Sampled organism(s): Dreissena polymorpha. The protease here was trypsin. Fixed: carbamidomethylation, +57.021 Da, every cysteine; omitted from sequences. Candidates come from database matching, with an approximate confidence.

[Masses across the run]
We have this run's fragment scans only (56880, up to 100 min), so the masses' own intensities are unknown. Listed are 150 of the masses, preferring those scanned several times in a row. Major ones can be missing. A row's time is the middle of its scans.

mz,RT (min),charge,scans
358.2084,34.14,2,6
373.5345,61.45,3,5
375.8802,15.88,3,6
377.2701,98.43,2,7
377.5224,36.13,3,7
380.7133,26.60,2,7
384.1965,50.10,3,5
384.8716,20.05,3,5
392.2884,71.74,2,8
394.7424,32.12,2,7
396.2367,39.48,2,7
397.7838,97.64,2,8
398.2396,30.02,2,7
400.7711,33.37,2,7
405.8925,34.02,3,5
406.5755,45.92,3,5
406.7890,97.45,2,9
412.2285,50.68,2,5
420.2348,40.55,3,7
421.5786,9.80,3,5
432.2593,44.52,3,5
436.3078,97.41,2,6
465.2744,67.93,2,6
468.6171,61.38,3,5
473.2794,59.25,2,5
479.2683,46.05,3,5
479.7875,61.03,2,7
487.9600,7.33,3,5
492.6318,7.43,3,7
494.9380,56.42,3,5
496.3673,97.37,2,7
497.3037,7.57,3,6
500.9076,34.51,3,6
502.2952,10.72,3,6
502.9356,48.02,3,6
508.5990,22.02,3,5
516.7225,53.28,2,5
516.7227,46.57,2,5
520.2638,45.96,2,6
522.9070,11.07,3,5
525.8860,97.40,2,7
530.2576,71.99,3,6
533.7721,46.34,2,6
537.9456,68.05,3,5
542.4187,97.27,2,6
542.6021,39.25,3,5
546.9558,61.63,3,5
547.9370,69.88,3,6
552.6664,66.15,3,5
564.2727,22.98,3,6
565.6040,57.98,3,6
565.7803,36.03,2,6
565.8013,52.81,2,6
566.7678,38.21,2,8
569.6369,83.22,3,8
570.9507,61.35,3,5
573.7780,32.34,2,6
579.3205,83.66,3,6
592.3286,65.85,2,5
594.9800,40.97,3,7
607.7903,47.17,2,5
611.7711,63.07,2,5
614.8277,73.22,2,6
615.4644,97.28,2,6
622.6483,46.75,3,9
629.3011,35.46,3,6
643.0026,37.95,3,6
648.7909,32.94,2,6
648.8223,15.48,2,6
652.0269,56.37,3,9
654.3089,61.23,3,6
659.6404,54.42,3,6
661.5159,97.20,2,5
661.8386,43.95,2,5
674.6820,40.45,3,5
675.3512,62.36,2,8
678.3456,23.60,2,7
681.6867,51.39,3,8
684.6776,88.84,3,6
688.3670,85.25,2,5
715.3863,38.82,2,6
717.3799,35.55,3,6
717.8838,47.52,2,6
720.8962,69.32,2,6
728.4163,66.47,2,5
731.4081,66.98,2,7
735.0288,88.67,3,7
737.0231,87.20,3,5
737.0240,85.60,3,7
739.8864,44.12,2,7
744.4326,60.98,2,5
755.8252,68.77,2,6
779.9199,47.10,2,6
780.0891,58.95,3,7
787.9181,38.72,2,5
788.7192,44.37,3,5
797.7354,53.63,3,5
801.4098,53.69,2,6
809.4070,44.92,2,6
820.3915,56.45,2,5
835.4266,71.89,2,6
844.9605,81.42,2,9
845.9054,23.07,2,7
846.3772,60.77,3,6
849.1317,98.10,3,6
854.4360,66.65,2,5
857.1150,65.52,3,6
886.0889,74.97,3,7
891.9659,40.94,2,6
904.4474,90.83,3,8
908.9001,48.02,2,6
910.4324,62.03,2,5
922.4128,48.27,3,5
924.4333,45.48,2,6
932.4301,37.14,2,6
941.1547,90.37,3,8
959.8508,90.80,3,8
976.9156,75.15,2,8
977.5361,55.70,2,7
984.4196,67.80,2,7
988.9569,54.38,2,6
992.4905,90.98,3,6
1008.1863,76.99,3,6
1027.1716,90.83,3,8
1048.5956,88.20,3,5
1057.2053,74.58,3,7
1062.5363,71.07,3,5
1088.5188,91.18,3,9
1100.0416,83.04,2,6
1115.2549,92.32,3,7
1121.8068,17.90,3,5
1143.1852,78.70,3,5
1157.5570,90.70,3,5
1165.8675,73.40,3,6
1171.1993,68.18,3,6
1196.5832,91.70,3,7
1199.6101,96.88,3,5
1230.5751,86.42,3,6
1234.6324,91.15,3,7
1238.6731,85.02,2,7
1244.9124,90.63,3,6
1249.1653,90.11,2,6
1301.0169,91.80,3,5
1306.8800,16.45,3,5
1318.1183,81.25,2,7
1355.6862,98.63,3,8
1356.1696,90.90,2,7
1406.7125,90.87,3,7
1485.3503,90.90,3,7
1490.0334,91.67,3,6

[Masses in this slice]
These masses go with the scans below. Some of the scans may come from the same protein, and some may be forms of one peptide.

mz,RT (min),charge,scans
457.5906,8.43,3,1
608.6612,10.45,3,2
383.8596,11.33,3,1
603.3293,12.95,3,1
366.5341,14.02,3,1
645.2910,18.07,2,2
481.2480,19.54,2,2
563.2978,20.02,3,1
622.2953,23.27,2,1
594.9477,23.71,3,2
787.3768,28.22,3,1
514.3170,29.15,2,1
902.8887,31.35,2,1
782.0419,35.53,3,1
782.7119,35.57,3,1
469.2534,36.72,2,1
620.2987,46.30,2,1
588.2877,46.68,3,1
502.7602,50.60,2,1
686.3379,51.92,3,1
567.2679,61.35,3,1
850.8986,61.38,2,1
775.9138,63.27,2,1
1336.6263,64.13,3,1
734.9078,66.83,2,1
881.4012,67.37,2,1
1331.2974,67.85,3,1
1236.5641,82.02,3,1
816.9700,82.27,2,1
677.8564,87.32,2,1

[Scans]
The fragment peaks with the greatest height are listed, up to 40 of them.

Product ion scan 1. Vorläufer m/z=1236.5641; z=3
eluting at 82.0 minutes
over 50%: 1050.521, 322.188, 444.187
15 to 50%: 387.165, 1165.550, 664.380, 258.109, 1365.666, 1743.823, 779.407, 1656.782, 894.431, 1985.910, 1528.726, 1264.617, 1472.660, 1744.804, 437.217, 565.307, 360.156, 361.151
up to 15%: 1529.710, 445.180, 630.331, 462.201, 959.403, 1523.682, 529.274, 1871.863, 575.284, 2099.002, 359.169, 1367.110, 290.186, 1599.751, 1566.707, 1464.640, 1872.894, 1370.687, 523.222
Marked peaks: 1050.52 y_9, 322.19 y_2, 444.19 b_4-H2O, 387.17 b_3-H2O, 1165.55 y_10, 664.38 y_5, 258.11 b_2, 1365.67 y_12, 1743.82 y_16, 779.41 y_6, 1656.78 y_15, 894.43 y_7, 1985.91 y_18, 1528.73 y_13, 1264.62 y_11, 1472.66 y_25²⁺, 437.22 y_3, 565.31 y_4, 360.16 internal PDF, 462.20 b_4, 1871.86 y_17, 575.28 b_5, 2099.00 y_19, 1599.75 y_14, 1566.71 y_27²⁺, 523.22 internal PDFY
Peptide matches:
* EQFGISTPDFYCYLNQSGAYTVDGVDDVKDFR picked at isotope +1 (0.99)

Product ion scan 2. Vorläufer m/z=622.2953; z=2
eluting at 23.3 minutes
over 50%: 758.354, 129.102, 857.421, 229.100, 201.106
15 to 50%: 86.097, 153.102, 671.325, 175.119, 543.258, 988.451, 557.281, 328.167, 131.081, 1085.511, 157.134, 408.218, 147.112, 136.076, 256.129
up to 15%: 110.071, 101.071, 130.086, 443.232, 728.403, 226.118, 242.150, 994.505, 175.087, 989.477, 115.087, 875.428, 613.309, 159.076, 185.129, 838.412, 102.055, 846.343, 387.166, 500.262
Marked peaks: 758.35 y_8, 857.42 y_9, 229.10 internal PM, 201.11 internal PM-CO, 671.33 y_7, 175.12 y_1, 543.26 y_11²⁺, 988.45 y_10, 557.28 y_6, 328.17 internal PMV, 131.08 a_2, 1085.51 y_11, 256.13 b_3, 443.23 y_4, 159.08 b_2, 387.17 b_4, 500.26 y_5
Peptide matches:
* SAPMVSNGGPGNR (0.99)

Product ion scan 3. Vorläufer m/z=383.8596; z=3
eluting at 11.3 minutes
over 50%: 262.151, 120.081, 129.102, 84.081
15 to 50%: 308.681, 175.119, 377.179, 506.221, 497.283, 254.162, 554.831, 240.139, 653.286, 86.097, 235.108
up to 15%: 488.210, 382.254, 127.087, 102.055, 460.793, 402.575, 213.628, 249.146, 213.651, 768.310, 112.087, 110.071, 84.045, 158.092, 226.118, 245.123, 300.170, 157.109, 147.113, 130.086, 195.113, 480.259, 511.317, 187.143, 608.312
Marked peaks: 262.15 y_2, 120.08 immonium F, 84.08 immonium K-NH3, 175.12 y_1, 377.18 y_3, 506.22 y_4, 497.28 b_4, 254.16 b_2, 240.14 b_4-H2O²⁺, 653.29 y_5, 488.21 y_4-H2O, 382.25 b_3, 102.06 immonium E, 249.15 b_4²⁺, 768.31 y_6, 112.09 immonium R-NH3, 84.05 immonium E-H2O, 158.09 y_1-NH3, 245.12 y_2-NH3, 157.11 y_1-H2O, 480.26 b_4-NH3
Peptide matches:
* RPKDFEDSR (0.99)

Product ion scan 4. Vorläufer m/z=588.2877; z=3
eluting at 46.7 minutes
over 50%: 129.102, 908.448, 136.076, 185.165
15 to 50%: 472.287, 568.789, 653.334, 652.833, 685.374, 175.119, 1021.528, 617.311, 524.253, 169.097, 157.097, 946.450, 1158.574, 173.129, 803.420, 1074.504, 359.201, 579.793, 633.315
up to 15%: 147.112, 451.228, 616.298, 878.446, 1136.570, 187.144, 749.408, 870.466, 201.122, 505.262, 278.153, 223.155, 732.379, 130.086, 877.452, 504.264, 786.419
Marked peaks: 136.08 immonium Y, 185.17 a_2, 685.37 y_5, 175.12 y_1, 946.45 y_7, 1074.50 y_8, 786.42 y_6
Peptide matches:
* LVDTLM(ox)QCTPHYIR (0.90)

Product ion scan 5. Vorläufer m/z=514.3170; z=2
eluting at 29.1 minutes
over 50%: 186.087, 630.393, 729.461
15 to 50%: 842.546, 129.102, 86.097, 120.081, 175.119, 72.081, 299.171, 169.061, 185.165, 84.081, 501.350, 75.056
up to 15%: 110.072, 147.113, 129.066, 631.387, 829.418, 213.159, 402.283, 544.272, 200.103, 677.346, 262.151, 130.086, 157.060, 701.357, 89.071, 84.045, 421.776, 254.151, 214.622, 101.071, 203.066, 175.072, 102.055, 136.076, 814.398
Marked peaks: 186.09 b_2, 630.39 y_5, 729.46 y_6, 842.55 y_7, 86.10 immonium L/I, 175.12 y_1, 72.08 immonium V, 299.17 b_3, 169.06 b_2-NH3, 185.17 internal LV-CO, 84.08 immonium K-NH3, 501.35 y_4, 213.16 internal LV, 402.28 y_3, 84.05 immonium E-H2O, 421.78 y_7²⁺, 101.07 immonium Q, 102.06 immonium E
Peptide matches:
* GQLVEVVKR (0.99)

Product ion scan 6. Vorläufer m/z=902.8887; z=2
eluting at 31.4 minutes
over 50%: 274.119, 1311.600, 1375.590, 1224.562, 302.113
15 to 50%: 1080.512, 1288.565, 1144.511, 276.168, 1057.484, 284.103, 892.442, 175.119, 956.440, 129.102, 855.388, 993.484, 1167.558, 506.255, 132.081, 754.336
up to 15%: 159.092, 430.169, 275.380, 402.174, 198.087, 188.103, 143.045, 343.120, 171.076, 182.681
Marked peaks: 274.12 a_2, 1311.60 y_13-CH4SO, 1375.59 y_13, 1224.56 y_12-CH4SO, 302.11 b_2, 1080.51 y_10-CH4SO, 1288.57 y_12, 1144.51 y_10, 276.17 y_2, 1057.48 y_9, 284.10 b_2-H2O, 175.12 y_1, 956.44 y_8, 855.39 y_7, 993.48 y_9-CH4SO, 506.26 y_4, 754.34 y_6, 159.09 immonium W, 430.17 b_3, 402.17 a_3
Peptide matches:
* DWQSGSSTTTTM(ox)TETR (0.99)

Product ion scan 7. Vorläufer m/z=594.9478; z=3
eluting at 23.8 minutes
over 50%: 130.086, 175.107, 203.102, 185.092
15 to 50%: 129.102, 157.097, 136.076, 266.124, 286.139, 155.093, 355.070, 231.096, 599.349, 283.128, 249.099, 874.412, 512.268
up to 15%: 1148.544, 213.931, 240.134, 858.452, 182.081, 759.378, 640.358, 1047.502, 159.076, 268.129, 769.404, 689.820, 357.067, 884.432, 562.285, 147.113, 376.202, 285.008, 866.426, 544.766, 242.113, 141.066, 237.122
Marked peaks: 175.11 a_2, 203.10 b_2, 185.09 b_2-H2O, 136.08 immonium Y, 286.14 b_3-H2O, 231.10 internal TE, 283.13 y_2, 512.27 y_4, 1148.54 y_9, 182.08 y_1, 1047.50 y_8, 769.40 y_6, 689.82 y_11²⁺, 884.43 y_7, 376.20 y_6-H2O²⁺, 866.43 y_7-H2O
Peptide matches:
* TTTTTETYDEKKTTY (0.99)

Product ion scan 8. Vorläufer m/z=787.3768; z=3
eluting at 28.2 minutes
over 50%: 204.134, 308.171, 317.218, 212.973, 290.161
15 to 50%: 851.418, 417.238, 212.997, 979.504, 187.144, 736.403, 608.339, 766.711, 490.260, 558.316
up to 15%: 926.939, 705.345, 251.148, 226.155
Marked peaks: 204.13 y_2, 308.17 b_3, 317.22 y_3, 290.16 b_3-H2O, 851.42 y_7, 979.50 y_8, 736.40 y_6, 608.34 y_5, 490.26 y_8²⁺, 558.32 b_5, 705.35 b_6, 251.15 internal IH
Peptide matches:
* GIHHLM(ox)NSVNM(ox)DKDQYQLGK (0.90)

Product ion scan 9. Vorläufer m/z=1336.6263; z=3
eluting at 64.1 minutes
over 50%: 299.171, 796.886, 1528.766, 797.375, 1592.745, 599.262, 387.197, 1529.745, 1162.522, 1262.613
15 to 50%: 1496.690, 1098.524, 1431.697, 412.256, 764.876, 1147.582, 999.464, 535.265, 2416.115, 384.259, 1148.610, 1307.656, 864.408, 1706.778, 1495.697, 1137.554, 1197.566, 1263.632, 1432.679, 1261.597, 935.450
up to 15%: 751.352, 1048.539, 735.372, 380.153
Marked peaks: 299.17 b_3, 796.89 y_13²⁺, 1528.77 y_13-CH4SO, 1592.75 y_13, 599.26 y_4, 1162.52 y_9, 1262.61 b_11, 1496.69 y_12 M+1, 1098.52 y_9-CH4SO, 1431.70 y_12-CH4SO, 412.26 b_4, 1147.58 b_10, 999.46 y_8, 535.27 y_4-CH4SO, 384.26 a_4, 1706.78 y_14, 1495.70 y_12, 1261.60 y_10, 1048.54 b_9
Peptide matches:
* ALNIYSEKEVDQYQGAAQYENPPHVYALTDNM(ox)YR picked at isotope +1 (0.80)

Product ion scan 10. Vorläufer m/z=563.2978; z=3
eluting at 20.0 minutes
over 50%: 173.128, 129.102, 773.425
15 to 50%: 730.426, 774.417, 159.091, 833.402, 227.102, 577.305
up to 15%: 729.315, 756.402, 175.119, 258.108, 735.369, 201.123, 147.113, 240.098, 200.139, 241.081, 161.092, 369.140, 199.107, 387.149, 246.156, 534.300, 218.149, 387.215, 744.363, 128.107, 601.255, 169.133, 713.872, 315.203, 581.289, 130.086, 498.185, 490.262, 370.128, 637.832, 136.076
Marked peaks: no assignments
Peptide matches: unassigned

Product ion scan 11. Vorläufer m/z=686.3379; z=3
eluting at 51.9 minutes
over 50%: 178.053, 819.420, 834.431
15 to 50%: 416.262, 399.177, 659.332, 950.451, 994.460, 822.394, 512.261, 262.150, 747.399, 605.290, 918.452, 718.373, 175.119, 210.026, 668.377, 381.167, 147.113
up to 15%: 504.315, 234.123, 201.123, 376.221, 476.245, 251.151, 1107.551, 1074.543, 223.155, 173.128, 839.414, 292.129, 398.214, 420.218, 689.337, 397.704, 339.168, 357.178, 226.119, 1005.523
Marked peaks: 834.43 y_8, 399.18 b_3, 659.33 b_5, 950.45 b_7, 994.46 y_9, 822.39 b_6, 512.26 b_4, 747.40 y_7, 381.17 b_3-H2O, 147.11 y_1, 504.32 y_4, 234.12 a_2, 376.22 y_3, 251.15 internal HI, 1107.55 y_10, 223.16 internal HI-CO, 292.13 internal YQ
Peptide matches:
* NFHIFYQLCSGADKTQK (0.99)

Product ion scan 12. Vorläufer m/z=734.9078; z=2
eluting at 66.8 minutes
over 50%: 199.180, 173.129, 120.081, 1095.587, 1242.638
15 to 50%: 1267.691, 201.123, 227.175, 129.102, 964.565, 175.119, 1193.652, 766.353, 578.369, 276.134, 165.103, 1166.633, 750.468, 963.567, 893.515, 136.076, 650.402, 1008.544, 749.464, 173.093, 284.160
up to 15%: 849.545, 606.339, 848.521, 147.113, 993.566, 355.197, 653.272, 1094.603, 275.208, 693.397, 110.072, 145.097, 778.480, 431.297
Marked peaks: 199.18 a_2, 120.08 immonium F, 1095.59 y_10, 1242.64 y_11, 227.18 b_2, 129.10 y_1-H2O, 578.37 y_5, 893.52 y_8, 1008.54 y_9, 147.11 y_1, 275.21 y_2, 693.40 y_6, 431.30 y_4
Peptide matches:
* LIFSDSIDFGVKK (0.99)
Probably mixed in: TVTAMDVVYALKR/2 at m/z 733.91, with 175.12 y_1, 201.12 b_2, 650.40 y_5, 749.46 y_6, 963.57 y_8, 1094.60 y_9

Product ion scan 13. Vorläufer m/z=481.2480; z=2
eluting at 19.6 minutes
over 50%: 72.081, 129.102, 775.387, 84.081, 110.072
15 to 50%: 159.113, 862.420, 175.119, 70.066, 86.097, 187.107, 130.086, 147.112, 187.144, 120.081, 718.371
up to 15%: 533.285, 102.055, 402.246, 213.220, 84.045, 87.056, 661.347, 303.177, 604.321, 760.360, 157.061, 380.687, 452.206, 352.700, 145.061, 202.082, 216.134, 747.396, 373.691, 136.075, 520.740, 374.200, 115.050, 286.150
Marked peaks: 72.08 immonium V, 775.39 y_8, 159.11 a_2, 862.42 y_9, 175.12 y_1, 187.11 b_2, 718.37 y_7, 533.29 y_4, 402.25 y_3, 84.05 immonium Q-NH3, 87.06 internal GG-CO, 661.35 y_6, 303.18 y_2, 604.32 y_5, 145.06 internal SG, 202.08 internal SGG, 216.13 a_3, 115.05 internal GG, 286.15 y_2-NH3
Peptide matches:
* VSGGGAMVQR (0.99)

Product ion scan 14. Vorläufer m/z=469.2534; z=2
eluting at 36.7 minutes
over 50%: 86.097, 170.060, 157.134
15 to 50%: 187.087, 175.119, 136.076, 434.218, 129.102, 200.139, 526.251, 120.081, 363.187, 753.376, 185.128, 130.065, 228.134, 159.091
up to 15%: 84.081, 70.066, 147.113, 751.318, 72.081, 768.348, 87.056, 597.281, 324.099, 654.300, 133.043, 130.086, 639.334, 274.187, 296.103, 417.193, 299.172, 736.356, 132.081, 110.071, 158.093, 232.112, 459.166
Marked peaks: 86.10 immonium L/I, 157.13 a_2, 136.08 immonium Y, 129.10 y_1-H2O, 200.14 internal LN-CO, 526.25 y_4, 363.19 y_3, 753.38 y_6, 185.13 b_2, 228.13 internal LN, 84.08 immonium K-NH3, 147.11 y_1, 87.06 immonium N, 130.09 y_1-NH3, 639.33 y_5, 299.17 b_3, 736.36 y_6-NH3
Peptide matches:
* ALNIYSEK (0.99)

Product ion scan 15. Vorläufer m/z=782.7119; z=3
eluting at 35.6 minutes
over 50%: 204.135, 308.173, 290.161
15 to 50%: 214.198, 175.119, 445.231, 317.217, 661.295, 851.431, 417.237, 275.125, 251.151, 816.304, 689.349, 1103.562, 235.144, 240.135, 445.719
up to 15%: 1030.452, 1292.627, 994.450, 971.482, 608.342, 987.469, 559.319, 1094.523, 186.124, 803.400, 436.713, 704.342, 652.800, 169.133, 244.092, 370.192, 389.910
Marked peaks: 204.14 y_2, 308.17 b_3, 290.16 b_3-H2O, 445.23 b_4, 317.22 y_3, 851.43 y_7, 417.24 a_4, 275.13 internal HH, 251.15 internal IH, 689.35 b_6, 445.72 b_8²⁺, 971.48 b_9-H2O, 608.34 y_5, 186.12 y_2-H2O, 803.40 b_7, 436.71 b_8-H2O²⁺, 244.09 internal DQ
Peptide matches:
* GIHHLMNSVNM(ox)DKDQYQLGK picked at isotope +2 (0.95)

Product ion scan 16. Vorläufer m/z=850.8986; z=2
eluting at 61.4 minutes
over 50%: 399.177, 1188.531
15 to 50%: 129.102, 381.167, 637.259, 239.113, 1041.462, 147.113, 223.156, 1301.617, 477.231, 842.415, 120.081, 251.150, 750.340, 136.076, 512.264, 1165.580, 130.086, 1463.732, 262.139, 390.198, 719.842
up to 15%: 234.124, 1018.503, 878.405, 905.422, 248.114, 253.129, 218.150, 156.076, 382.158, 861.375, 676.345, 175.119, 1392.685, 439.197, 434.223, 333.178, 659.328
Marked peaks: 399.18 b_3, 1188.53 y_10, 129.10 y_1-H2O, 381.17 b_3-H2O, 637.26 y_6, 1041.46 y_9, 147.11 y_1, 223.16 internal HI-CO, 1301.62 y_11, 477.23 y_5, 120.08 immonium F, 251.15 internal HI, 750.34 y_7, 136.08 immonium Y, 512.26 b_4, 130.09 y_1-NH3, 262.14 y_2, 390.20 y_4, 719.84 b_12²⁺, 234.12 a_2, 878.41 y_8, 861.38 y_8-NH3, 439.20 internal FYQ, 333.18 y_3, 659.33 b_5
Peptide matches:
* NFHIFYQLCSGADK picked at isotope +1 (0.99)

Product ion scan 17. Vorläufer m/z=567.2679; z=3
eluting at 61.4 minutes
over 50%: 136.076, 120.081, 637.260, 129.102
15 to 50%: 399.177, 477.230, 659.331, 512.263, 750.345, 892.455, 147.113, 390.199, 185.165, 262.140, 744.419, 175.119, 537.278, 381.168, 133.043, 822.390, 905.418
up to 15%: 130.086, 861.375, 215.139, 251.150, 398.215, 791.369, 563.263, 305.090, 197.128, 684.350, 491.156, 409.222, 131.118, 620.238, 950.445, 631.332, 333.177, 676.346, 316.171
Against scan 11, this peptide measures about 357.21 Da lighter. Recurring here: that scan's b_3, b_4, b_5, b_6, b_7 and y_1. Moved by the same mass: scan 11's y_7 to 390.20 (y_4 here), y_8 to 477.23 (y_5 here), y_9 to 637.26 (y_6 here), y_10 to 750.35 (y_7 here).
Marked peaks: 136.08 immonium Y, 120.08 immonium F, 637.26 y_6, 129.10 y_1-H2O, 399.18 b_3, 477.23 y_5, 659.33 b_5, 512.26 b_4, 750.35 y_7, 147.11 y_1, 390.20 y_4, 262.14 y_2, 381.17 b_3-H2O, 133.04 immonium C(cam), 822.39 b_6, 130.09 y_1-NH3, 861.38 y_8-NH3, 251.15 internal HI, 305.09 internal CSG, 620.24 y_6-NH3, 950.45 b_7, 631.33 a_5, 333.18 y_3
Peptide matches:
* NFHIFYQLCSGADK (0.99)

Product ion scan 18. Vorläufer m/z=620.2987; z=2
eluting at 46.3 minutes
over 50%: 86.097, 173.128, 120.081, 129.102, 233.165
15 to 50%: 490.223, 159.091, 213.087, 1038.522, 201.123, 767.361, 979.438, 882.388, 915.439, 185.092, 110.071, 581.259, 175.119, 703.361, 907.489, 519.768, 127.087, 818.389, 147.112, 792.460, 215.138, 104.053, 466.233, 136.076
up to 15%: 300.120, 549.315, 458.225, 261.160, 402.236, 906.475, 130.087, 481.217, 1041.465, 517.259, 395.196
Marked peaks: 86.10 immonium L/I, 120.08 immonium F, 129.10 y_1-H2O, 233.17 a_2, 490.22 y_9²⁺, 213.09 internal PD, 767.36 y_7, 979.44 y_9, 882.39 y_8, 915.44 y_9-CH4SO, 185.09 internal PD-CO, 581.26 y_5, 703.36 y_7-CH4SO, 818.39 y_8-CH4SO, 147.11 y_1, 104.05 immonium M, 466.23 y_4, 300.12 internal PDS, 458.23 y_9-CH4SO²⁺, 261.16 b_2, 402.24 y_4-CH4SO, 130.09 y_1-NH3, 481.22 y_9-H2O²⁺, 517.26 y_5-CH4SO, 395.20 y_3
Peptide matches:
* LFPDSVDAM(ox)TK (0.99)

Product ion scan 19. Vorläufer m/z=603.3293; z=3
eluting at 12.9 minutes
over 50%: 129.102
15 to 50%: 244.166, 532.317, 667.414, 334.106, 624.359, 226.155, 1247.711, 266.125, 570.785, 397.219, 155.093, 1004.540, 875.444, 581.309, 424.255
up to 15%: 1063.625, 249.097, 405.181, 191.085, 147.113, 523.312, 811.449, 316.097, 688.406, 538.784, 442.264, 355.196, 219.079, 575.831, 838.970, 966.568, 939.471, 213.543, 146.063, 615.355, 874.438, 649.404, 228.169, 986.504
Marked peaks: 129.10 y_1-H2O, 244.17 y_2, 532.32 y_11²⁺, 667.41 y_6, 334.11 b_3, 624.36 y_13²⁺, 226.16 y_2-H2O, 1247.71 y_13, 397.22 internal PGGGK, 424.26 y_4-H2O, 1063.63 y_11, 191.09 a_2, 147.11 y_1, 523.31 y_11-H2O²⁺, 316.10 b_3-H2O, 688.41 y_14²⁺, 442.26 y_4, 219.08 b_2, 575.83 y_12²⁺, 838.97 y_17²⁺, 966.57 y_10, 615.36 y_13-H2O²⁺, 649.40 y_6-H2O, 228.17 internal VK
Peptide matches:
* MSDVKPSPGGGKPKPTPK (0.99)

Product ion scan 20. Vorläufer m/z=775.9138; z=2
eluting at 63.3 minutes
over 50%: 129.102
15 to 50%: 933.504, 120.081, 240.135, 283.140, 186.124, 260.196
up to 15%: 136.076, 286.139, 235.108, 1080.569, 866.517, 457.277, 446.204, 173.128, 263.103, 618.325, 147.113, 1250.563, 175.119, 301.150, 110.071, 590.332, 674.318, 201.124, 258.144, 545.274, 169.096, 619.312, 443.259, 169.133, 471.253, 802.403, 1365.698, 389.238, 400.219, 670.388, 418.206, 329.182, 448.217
Marked peaks: 933.50 y_8, 120.08 immonium F, 283.14 b_3-H2O, 186.12 b_2, 260.20 y_2, 136.08 immonium Y, 286.14 internal DGL, 1080.57 y_9, 446.20 internal PANY, 618.33 b_6, 301.15 b_3, 590.33 a_6, 674.32 internal PANYVE, 545.27 internal PANYV, 169.10 b_2-NH3, 443.26 a_5, 471.25 b_5, 1365.70 y_12, 389.24 y_3, 448.22 internal ANYV
Peptide matches:
* GKDGLFPANYVEKI (0.90)

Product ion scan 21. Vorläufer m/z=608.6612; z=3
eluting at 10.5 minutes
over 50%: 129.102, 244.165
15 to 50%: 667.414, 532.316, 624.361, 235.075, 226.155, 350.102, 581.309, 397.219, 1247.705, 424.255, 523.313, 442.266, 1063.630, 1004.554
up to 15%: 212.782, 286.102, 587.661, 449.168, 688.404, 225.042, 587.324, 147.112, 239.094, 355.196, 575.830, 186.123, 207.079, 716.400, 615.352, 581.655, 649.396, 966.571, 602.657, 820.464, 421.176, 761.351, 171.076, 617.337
Against scan 19, this peptide measures about 16.00 Da heavier. The peaks in common include scan 19's y_6, y_10, y_11, y_11²⁺, y_12²⁺, y_13, y_13²⁺ and y_14²⁺. Moved by the same mass: scan 19's b_2 to 235.08, b_3 to 350.10.
Marked peaks: 129.10 y_1-H2O, 244.17 y_2, 667.41 y_6, 532.32 y_11²⁺, 624.36 y_13²⁺, 235.08 b_2, 226.16 y_2-H2O, 350.10 b_3, 397.22 internal PGGGK, 1247.71 y_13, 424.26 y_4-H2O, 523.31 y_11-H2O²⁺, 442.27 y_4, 1063.63 y_11, 286.10 b_3-CH4SO, 587.66 precursor-CH4SO³⁺ M+1, 449.17 b_4, 688.40 y_14²⁺, 587.32 precursor-CH4SO³⁺, 147.11 y_1, 575.83 y_12²⁺, 186.12 internal GK, 207.08 a_2, 615.35 y_13-H2O²⁺, 649.40 y_6-H2O, 966.57 y_10, 602.66 precursor-H2O³⁺, 421.18 a_4, 761.35 b_7, 171.08 b_2-CH4SO
Peptide matches:
* M(ox)SDVKPSPGGGKPKPTPK (0.99)

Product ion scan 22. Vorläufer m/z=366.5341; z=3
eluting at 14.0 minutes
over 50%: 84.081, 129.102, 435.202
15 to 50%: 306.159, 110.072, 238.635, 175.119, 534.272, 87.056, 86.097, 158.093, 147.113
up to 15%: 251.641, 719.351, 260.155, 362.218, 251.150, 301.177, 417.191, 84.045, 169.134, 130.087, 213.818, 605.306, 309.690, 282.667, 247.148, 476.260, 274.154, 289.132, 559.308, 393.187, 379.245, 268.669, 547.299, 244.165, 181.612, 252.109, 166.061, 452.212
Marked peaks: 84.08 immonium K-NH3, 435.20 y_3, 306.16 y_2, 110.07 immonium H, 238.64 b_4-NH3²⁺, 175.12 y_1, 534.27 y_4, 87.06 immonium N, 86.10 immonium L/I, 158.09 y_1-NH3, 719.35 y_6, 362.22 b_3-NH3, 251.15 internal IH, 417.19 y_3-H2O, 84.05 immonium E-H2O, 605.31 y_5, 282.67 b_5²⁺, 247.15 b_4²⁺, 476.26 b_4-NH3, 274.15 b_5-NH3²⁺, 289.13 y_2-NH3, 379.25 b_3, 547.30 b_5-NH3, 181.61 b_3-NH3²⁺, 252.11 internal HN
Peptide matches:
* KIHNAVEMR (0.99)

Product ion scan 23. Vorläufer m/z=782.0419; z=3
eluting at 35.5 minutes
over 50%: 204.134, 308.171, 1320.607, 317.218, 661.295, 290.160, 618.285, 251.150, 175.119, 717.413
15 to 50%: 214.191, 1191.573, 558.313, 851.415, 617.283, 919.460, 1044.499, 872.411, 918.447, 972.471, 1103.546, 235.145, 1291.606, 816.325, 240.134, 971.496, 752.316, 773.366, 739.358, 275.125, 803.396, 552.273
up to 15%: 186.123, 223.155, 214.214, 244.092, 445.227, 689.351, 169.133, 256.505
Compared with scan 8, the neutral mass is about 16.00 Da lighter. Shared peaks include that scan's b_3, b_5, y_2, y_3 and y_7. Shifted by that mass: that scan's b_6 to 689.35.
Marked peaks: 204.13 y_2, 308.17 b_3, 317.22 y_3, 290.16 b_3-H2O, 251.15 internal IH, 558.31 b_5, 851.42 y_7, 617.28 b_11-NH3²⁺, 872.41 b_8-H2O, 972.47 b_9-NH3, 1103.55 b_10, 275.13 internal HH, 803.40 b_7, 552.27 b_10²⁺, 186.12 y_2-H2O, 223.16 internal IH-CO, 244.09 internal DQ, 445.23 b_4, 689.35 b_6
Peptide matches:
* GIHHLMNSVNM(ox)DKDQYQLGK (0.90)

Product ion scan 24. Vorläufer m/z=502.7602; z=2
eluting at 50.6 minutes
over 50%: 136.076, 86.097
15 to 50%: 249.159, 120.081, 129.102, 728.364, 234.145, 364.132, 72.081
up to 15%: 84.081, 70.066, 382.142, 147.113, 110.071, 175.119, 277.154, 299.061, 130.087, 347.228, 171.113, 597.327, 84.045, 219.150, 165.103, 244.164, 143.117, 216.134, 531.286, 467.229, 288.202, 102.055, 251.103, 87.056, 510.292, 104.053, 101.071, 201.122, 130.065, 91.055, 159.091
Marked peaks: 136.08 immonium Y, 86.10 immonium L/I, 249.16 a_2, 129.10 y_1-H2O, 728.36 y_6, 234.15 y_2, 364.13 internal MSY-H2O, 84.08 immonium K-NH3, 382.14 internal MSY, 147.11 y_1, 277.15 b_2, 130.09 y_1-NH3, 347.23 y_3, 597.33 y_5, 216.13 y_2-H2O, 251.10 internal SY, 510.29 y_4, 104.05 immonium M, 201.12 internal IS
Peptide matches:
* YIMSYISK (0.99)

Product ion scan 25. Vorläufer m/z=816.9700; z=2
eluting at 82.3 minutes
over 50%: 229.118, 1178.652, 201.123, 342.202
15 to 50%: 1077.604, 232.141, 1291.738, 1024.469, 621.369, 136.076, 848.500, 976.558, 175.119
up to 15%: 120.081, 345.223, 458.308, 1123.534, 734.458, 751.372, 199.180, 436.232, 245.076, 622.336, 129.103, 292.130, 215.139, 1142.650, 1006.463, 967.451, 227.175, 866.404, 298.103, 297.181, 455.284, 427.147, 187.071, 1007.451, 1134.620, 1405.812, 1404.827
Marked peaks: 229.12 b_2, 1178.65 y_10, 201.12 a_2, 342.20 b_3, 1077.60 y_9, 232.14 y_2, 1291.74 y_11, 621.37 y_5, 136.08 immonium Y, 848.50 y_7, 976.56 y_8, 175.12 y_1, 345.22 y_3, 458.31 y_4, 734.46 y_6, 199.18 internal LL-CO, 215.14 internal LT, 227.18 internal LL, 455.28 b_4, 1404.83 y_12
Peptide matches:
* DLLLTTQNIYLIGR (0.99)
Probably mixed in: EADELFAAGEYQVGTDESVFNR/3 at m/z 816.37, with 436.23 y_3, 751.37 y_6, 866.40 y_7, 967.45 y_8, 1024.47 y_9, 1123.53 y_10

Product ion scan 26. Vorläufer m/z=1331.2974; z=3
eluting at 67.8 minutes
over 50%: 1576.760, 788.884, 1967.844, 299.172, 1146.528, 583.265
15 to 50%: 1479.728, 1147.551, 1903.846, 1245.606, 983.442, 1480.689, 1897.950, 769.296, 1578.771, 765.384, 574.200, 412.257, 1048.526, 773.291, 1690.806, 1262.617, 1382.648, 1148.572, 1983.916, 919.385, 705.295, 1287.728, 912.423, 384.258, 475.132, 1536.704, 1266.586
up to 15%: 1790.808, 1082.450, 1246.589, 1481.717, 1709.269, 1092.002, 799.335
Marked peaks: 1576.76 y_13, 788.88 y_13²⁺, 299.17 b_3, 1146.53 y_9, 583.27 y_4, 1479.73 y_12, 1245.61 y_10, 983.44 y_8, 412.26 b_4, 1048.53 b_9, 1262.62 b_11, 1382.65 y_11, 1983.92 y_16, 912.42 y_7, 384.26 a_4, 1536.70 b_13-NH3, 1790.81 y_30²⁺, 1709.27 y_29²⁺, 1092.00 y_18²⁺, 799.34 y_6
Peptide matches:
* ALNIYSEKEVDQYQGAAQYEN(deam)PPHVYALTDNMYR (0.35)
* ALNIYSEKEVDQYQGAAQ(deam)YENPPHVYALTDNMYR (0.30)
* ALNIYSEKEVDQYQGAAQYENPPHVYALTDNMYR picked at isotope +1 (0.20)
* ALNIYSEKEVDQYQ(deam)GAAQYENPPHVYALTDNMYR (0.05)

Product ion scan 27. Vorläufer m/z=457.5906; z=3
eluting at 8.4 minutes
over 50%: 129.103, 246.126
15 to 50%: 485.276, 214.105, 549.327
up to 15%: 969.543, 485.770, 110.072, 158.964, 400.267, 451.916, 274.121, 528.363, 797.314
Marked peaks: 129.10 y_1-H2O, 246.13 a_2, 485.28 y_8²⁺, 549.33 y_9²⁺, 969.54 y_8, 400.27 y_3, 451.92 precursor-NH3³⁺, 274.12 b_2, 528.36 y_4
Peptide matches:
* CIKPNETKRPK (0.90)

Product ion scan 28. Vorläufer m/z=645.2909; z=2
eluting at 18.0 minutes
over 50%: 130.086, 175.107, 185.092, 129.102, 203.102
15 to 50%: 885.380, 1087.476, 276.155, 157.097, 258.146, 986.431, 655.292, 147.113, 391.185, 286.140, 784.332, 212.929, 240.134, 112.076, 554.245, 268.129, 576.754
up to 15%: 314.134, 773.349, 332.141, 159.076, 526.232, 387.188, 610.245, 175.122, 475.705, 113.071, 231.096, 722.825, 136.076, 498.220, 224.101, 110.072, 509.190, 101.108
Compared with scan 7, this peptide measures about 493.25 Da lighter. The peaks in common include scan 7's b_2. Shifted by that mass: scan 7's y_6 to 276.16 (y_2 here), y_7 to 391.19 (y_3 here), y_8 to 554.25 (y_4 here), y_9 to 655.29 (y_5 here).
Marked peaks: 130.09 y_1-NH3, 175.11 a_2, 185.09 b_2-H2O, 129.10 y_1-H2O, 203.10 b_2, 885.38 y_7, 1087.48 y_9, 276.16 y_2, 258.15 y_2-H2O, 986.43 y_8, 655.29 y_5, 147.11 y_1, 391.19 y_3, 286.14 b_3-H2O, 784.33 y_6, 554.25 y_4, 387.19 b_4-H2O, 231.10 internal TE, 136.08 immonium Y, 509.19 internal ETYD, 101.11 immonium K
Peptide matches:
* TTTTTETYDEK (0.99)

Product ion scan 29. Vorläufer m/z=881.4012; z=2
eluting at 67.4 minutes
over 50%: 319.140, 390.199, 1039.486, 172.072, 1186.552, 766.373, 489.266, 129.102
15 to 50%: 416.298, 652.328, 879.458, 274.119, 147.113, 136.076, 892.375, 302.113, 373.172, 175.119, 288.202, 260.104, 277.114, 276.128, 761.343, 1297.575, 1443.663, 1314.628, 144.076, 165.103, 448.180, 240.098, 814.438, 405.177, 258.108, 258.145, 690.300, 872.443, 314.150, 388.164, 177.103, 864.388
Marked peaks: 319.14 b_3, 390.20 y_3, 1039.49 y_8, 172.07 b_2, 1186.55 y_9, 766.37 y_6, 489.27 y_4, 129.10 y_1-H2O, 652.33 y_5, 879.46 y_7, 147.11 y_1, 136.08 immonium Y, 302.11 b_3-NH3, 373.17 y_3-NH3, 1443.66 y_11, 144.08 a_2, 448.18 b_4, 240.10 internal EQ-H2O, 405.18 internal FEQ, 258.11 internal EQ, 258.15 y_2-H2O, 388.16 internal CIN
Peptide matches:
* NGFEQFCINYVNEK (0.99)

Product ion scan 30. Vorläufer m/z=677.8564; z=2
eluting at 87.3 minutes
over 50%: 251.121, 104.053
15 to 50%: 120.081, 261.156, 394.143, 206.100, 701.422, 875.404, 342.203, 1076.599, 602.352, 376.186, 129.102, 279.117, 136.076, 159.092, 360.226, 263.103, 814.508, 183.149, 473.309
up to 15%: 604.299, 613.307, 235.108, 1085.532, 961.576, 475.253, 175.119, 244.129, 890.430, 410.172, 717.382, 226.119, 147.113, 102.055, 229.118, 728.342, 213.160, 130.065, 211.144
Marked peaks: 251.12 a_2, 104.05 immonium M, 120.08 immonium F, 261.16 y_2, 394.14 b_3, 701.42 y_6, 342.20 internal LVE, 1076.60 y_9, 602.35 y_5, 376.19 internal DFL, 129.10 y_1-H2O, 279.12 b_2, 360.23 y_3, 263.10 internal FD, 814.51 y_7, 473.31 y_4, 235.11 internal FD-CO, 961.58 y_8, 475.25 internal DFLV, 244.13 y_2-NH3, 410.17 internal FDF, 147.11 y_1, 102.06 immonium E, 229.12 internal VE, 213.16 internal LV
Peptide matches:
* MFDFLVELVNK (0.99)

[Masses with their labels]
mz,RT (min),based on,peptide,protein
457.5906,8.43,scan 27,CIKPNETKRPK,Uncharacterized protein (A0A9D4KJ51)
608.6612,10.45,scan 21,M(ox)SDVKPSPGGGKPKPTPK,Uncharacterized protein (A0A9D4KJ51)
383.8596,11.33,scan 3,RPKDFEDSR,Uncharacterized protein (A0A9D4KJ51)
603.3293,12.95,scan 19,MSDVKPSPGGGKPKPTPK,Uncharacterized protein (A0A9D4KJ51)
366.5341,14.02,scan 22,KIHNAVEMR,Uncharacterized protein (A0A9D4KJ51)
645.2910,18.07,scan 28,TTTTTETYDEK,MARVEL domain-containing protein (A0A9D3Z5A5)
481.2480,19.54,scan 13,VSGGGAMVQR,Uncharacterized protein (A0A9D4KJ51)
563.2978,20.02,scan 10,not assigned,-
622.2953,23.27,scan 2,SAPMVSNGGPGNR,Uncharacterized protein (A0A9D4KJ51)
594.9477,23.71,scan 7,TTTTTETYDEKKTTY,MARVEL domain-containing protein (A0A9D3Z5A5)
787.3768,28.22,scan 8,GIHHLM(ox)NSVNM(ox)DKDQYQLGK,Uncharacterized protein (A0A9D4KJ51)
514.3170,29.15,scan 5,GQLVEVVKR,Uncharacterized protein (A0A9D4KJ51)
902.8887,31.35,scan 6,DWQSGSSTTTTM(ox)TETR,MARVEL domain-containing protein (A0A9D3Z5A5)
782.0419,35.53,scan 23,GIHHLMNSVNM(ox)DKDQYQLGK,Uncharacterized protein (A0A9D4KJ51)
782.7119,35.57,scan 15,GIHHLMNSVNM(ox)DKDQYQLGK picked at isotope +2,Uncharacterized protein (A0A9D4KJ51)
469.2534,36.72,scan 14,ALNIYSEK,Uncharacterized protein (A0A9D4KJ51)
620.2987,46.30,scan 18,LFPDSVDAM(ox)TK,Uncharacterized protein (A0A9D4KJ51)
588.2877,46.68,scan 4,LVDTLM(ox)QCTPHYIR,Uncharacterized protein (A0A9D4KJ51)
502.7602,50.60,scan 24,YIMSYISK,Uncharacterized protein (A0A9D4KJ51)
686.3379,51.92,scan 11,NFHIFYQLCSGADKTQK,Uncharacterized protein (A0A9D4KJ51)
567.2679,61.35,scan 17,NFHIFYQLCSGADK,Uncharacterized protein (A0A9D4KJ51)
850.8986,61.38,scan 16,NFHIFYQLCSGADK picked at isotope +1,Uncharacterized protein (A0A9D4KJ51)
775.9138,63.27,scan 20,GKDGLFPANYVEKI,Uncharacterized protein (A0A9D4KJ51)
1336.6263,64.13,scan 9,ALNIYSEKEVDQYQGAAQYENPPHVYALTDNM(ox)YR picked at isotope +1 (uncertain),"Uncharacterized protein (A0A9D4KJ51), if the peptide is right"
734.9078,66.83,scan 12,LIFSDSIDFGVKK,Uncharacterized protein (A0A9D4KJ51)
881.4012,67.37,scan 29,NGFEQFCINYVNEK,Uncharacterized protein (A0A9D4KJ51)
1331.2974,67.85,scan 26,ALNIYSEKEVDQYQGAAQYEN(deam)PPHVYALTDNMYR (uncertain),Uncharacterized protein (A0A9D4KJ51)
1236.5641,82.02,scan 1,EQFGISTPDFYCYLNQSGAYTVDGVDDVKDFR picked at isotope +1,Uncharacterized protein (A0A9D4KJ51)
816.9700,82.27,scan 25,DLLLTTQNIYLIGR,Uncharacterized protein (A0A9D4KJ51)
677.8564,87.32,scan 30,MFDFLVELVNK,Uncharacterized protein (A0A9D4KJ51)

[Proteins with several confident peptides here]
- Scans 1, 2, 3, 4, 5, 8, 11, 12, 13, 14, 15, 16, 17, 18, 19, 20, 21, 22, 23, 24, 25, 26, 27, 29 and 30: 21 peptides of Uncharacterized protein (DPMN_114026, A0A9D4KJ51). These scans cover residues 41-74, 101-118, 185-233, 340-350, 375-388, 521-531, 548-578, 630-649, 759-772, 782-790, 848-860, 907-919, 972-980, 1008-1025 and 1072-1085 of its 1085 residues. Scan 9 may belong here too.
- Scans 6, 7 and 28: 3 peptides of MARVEL domain-containing protein (DPMN_070540, A0A9D3Z5A5). These scans cover residues 135-165 of its 165 residues.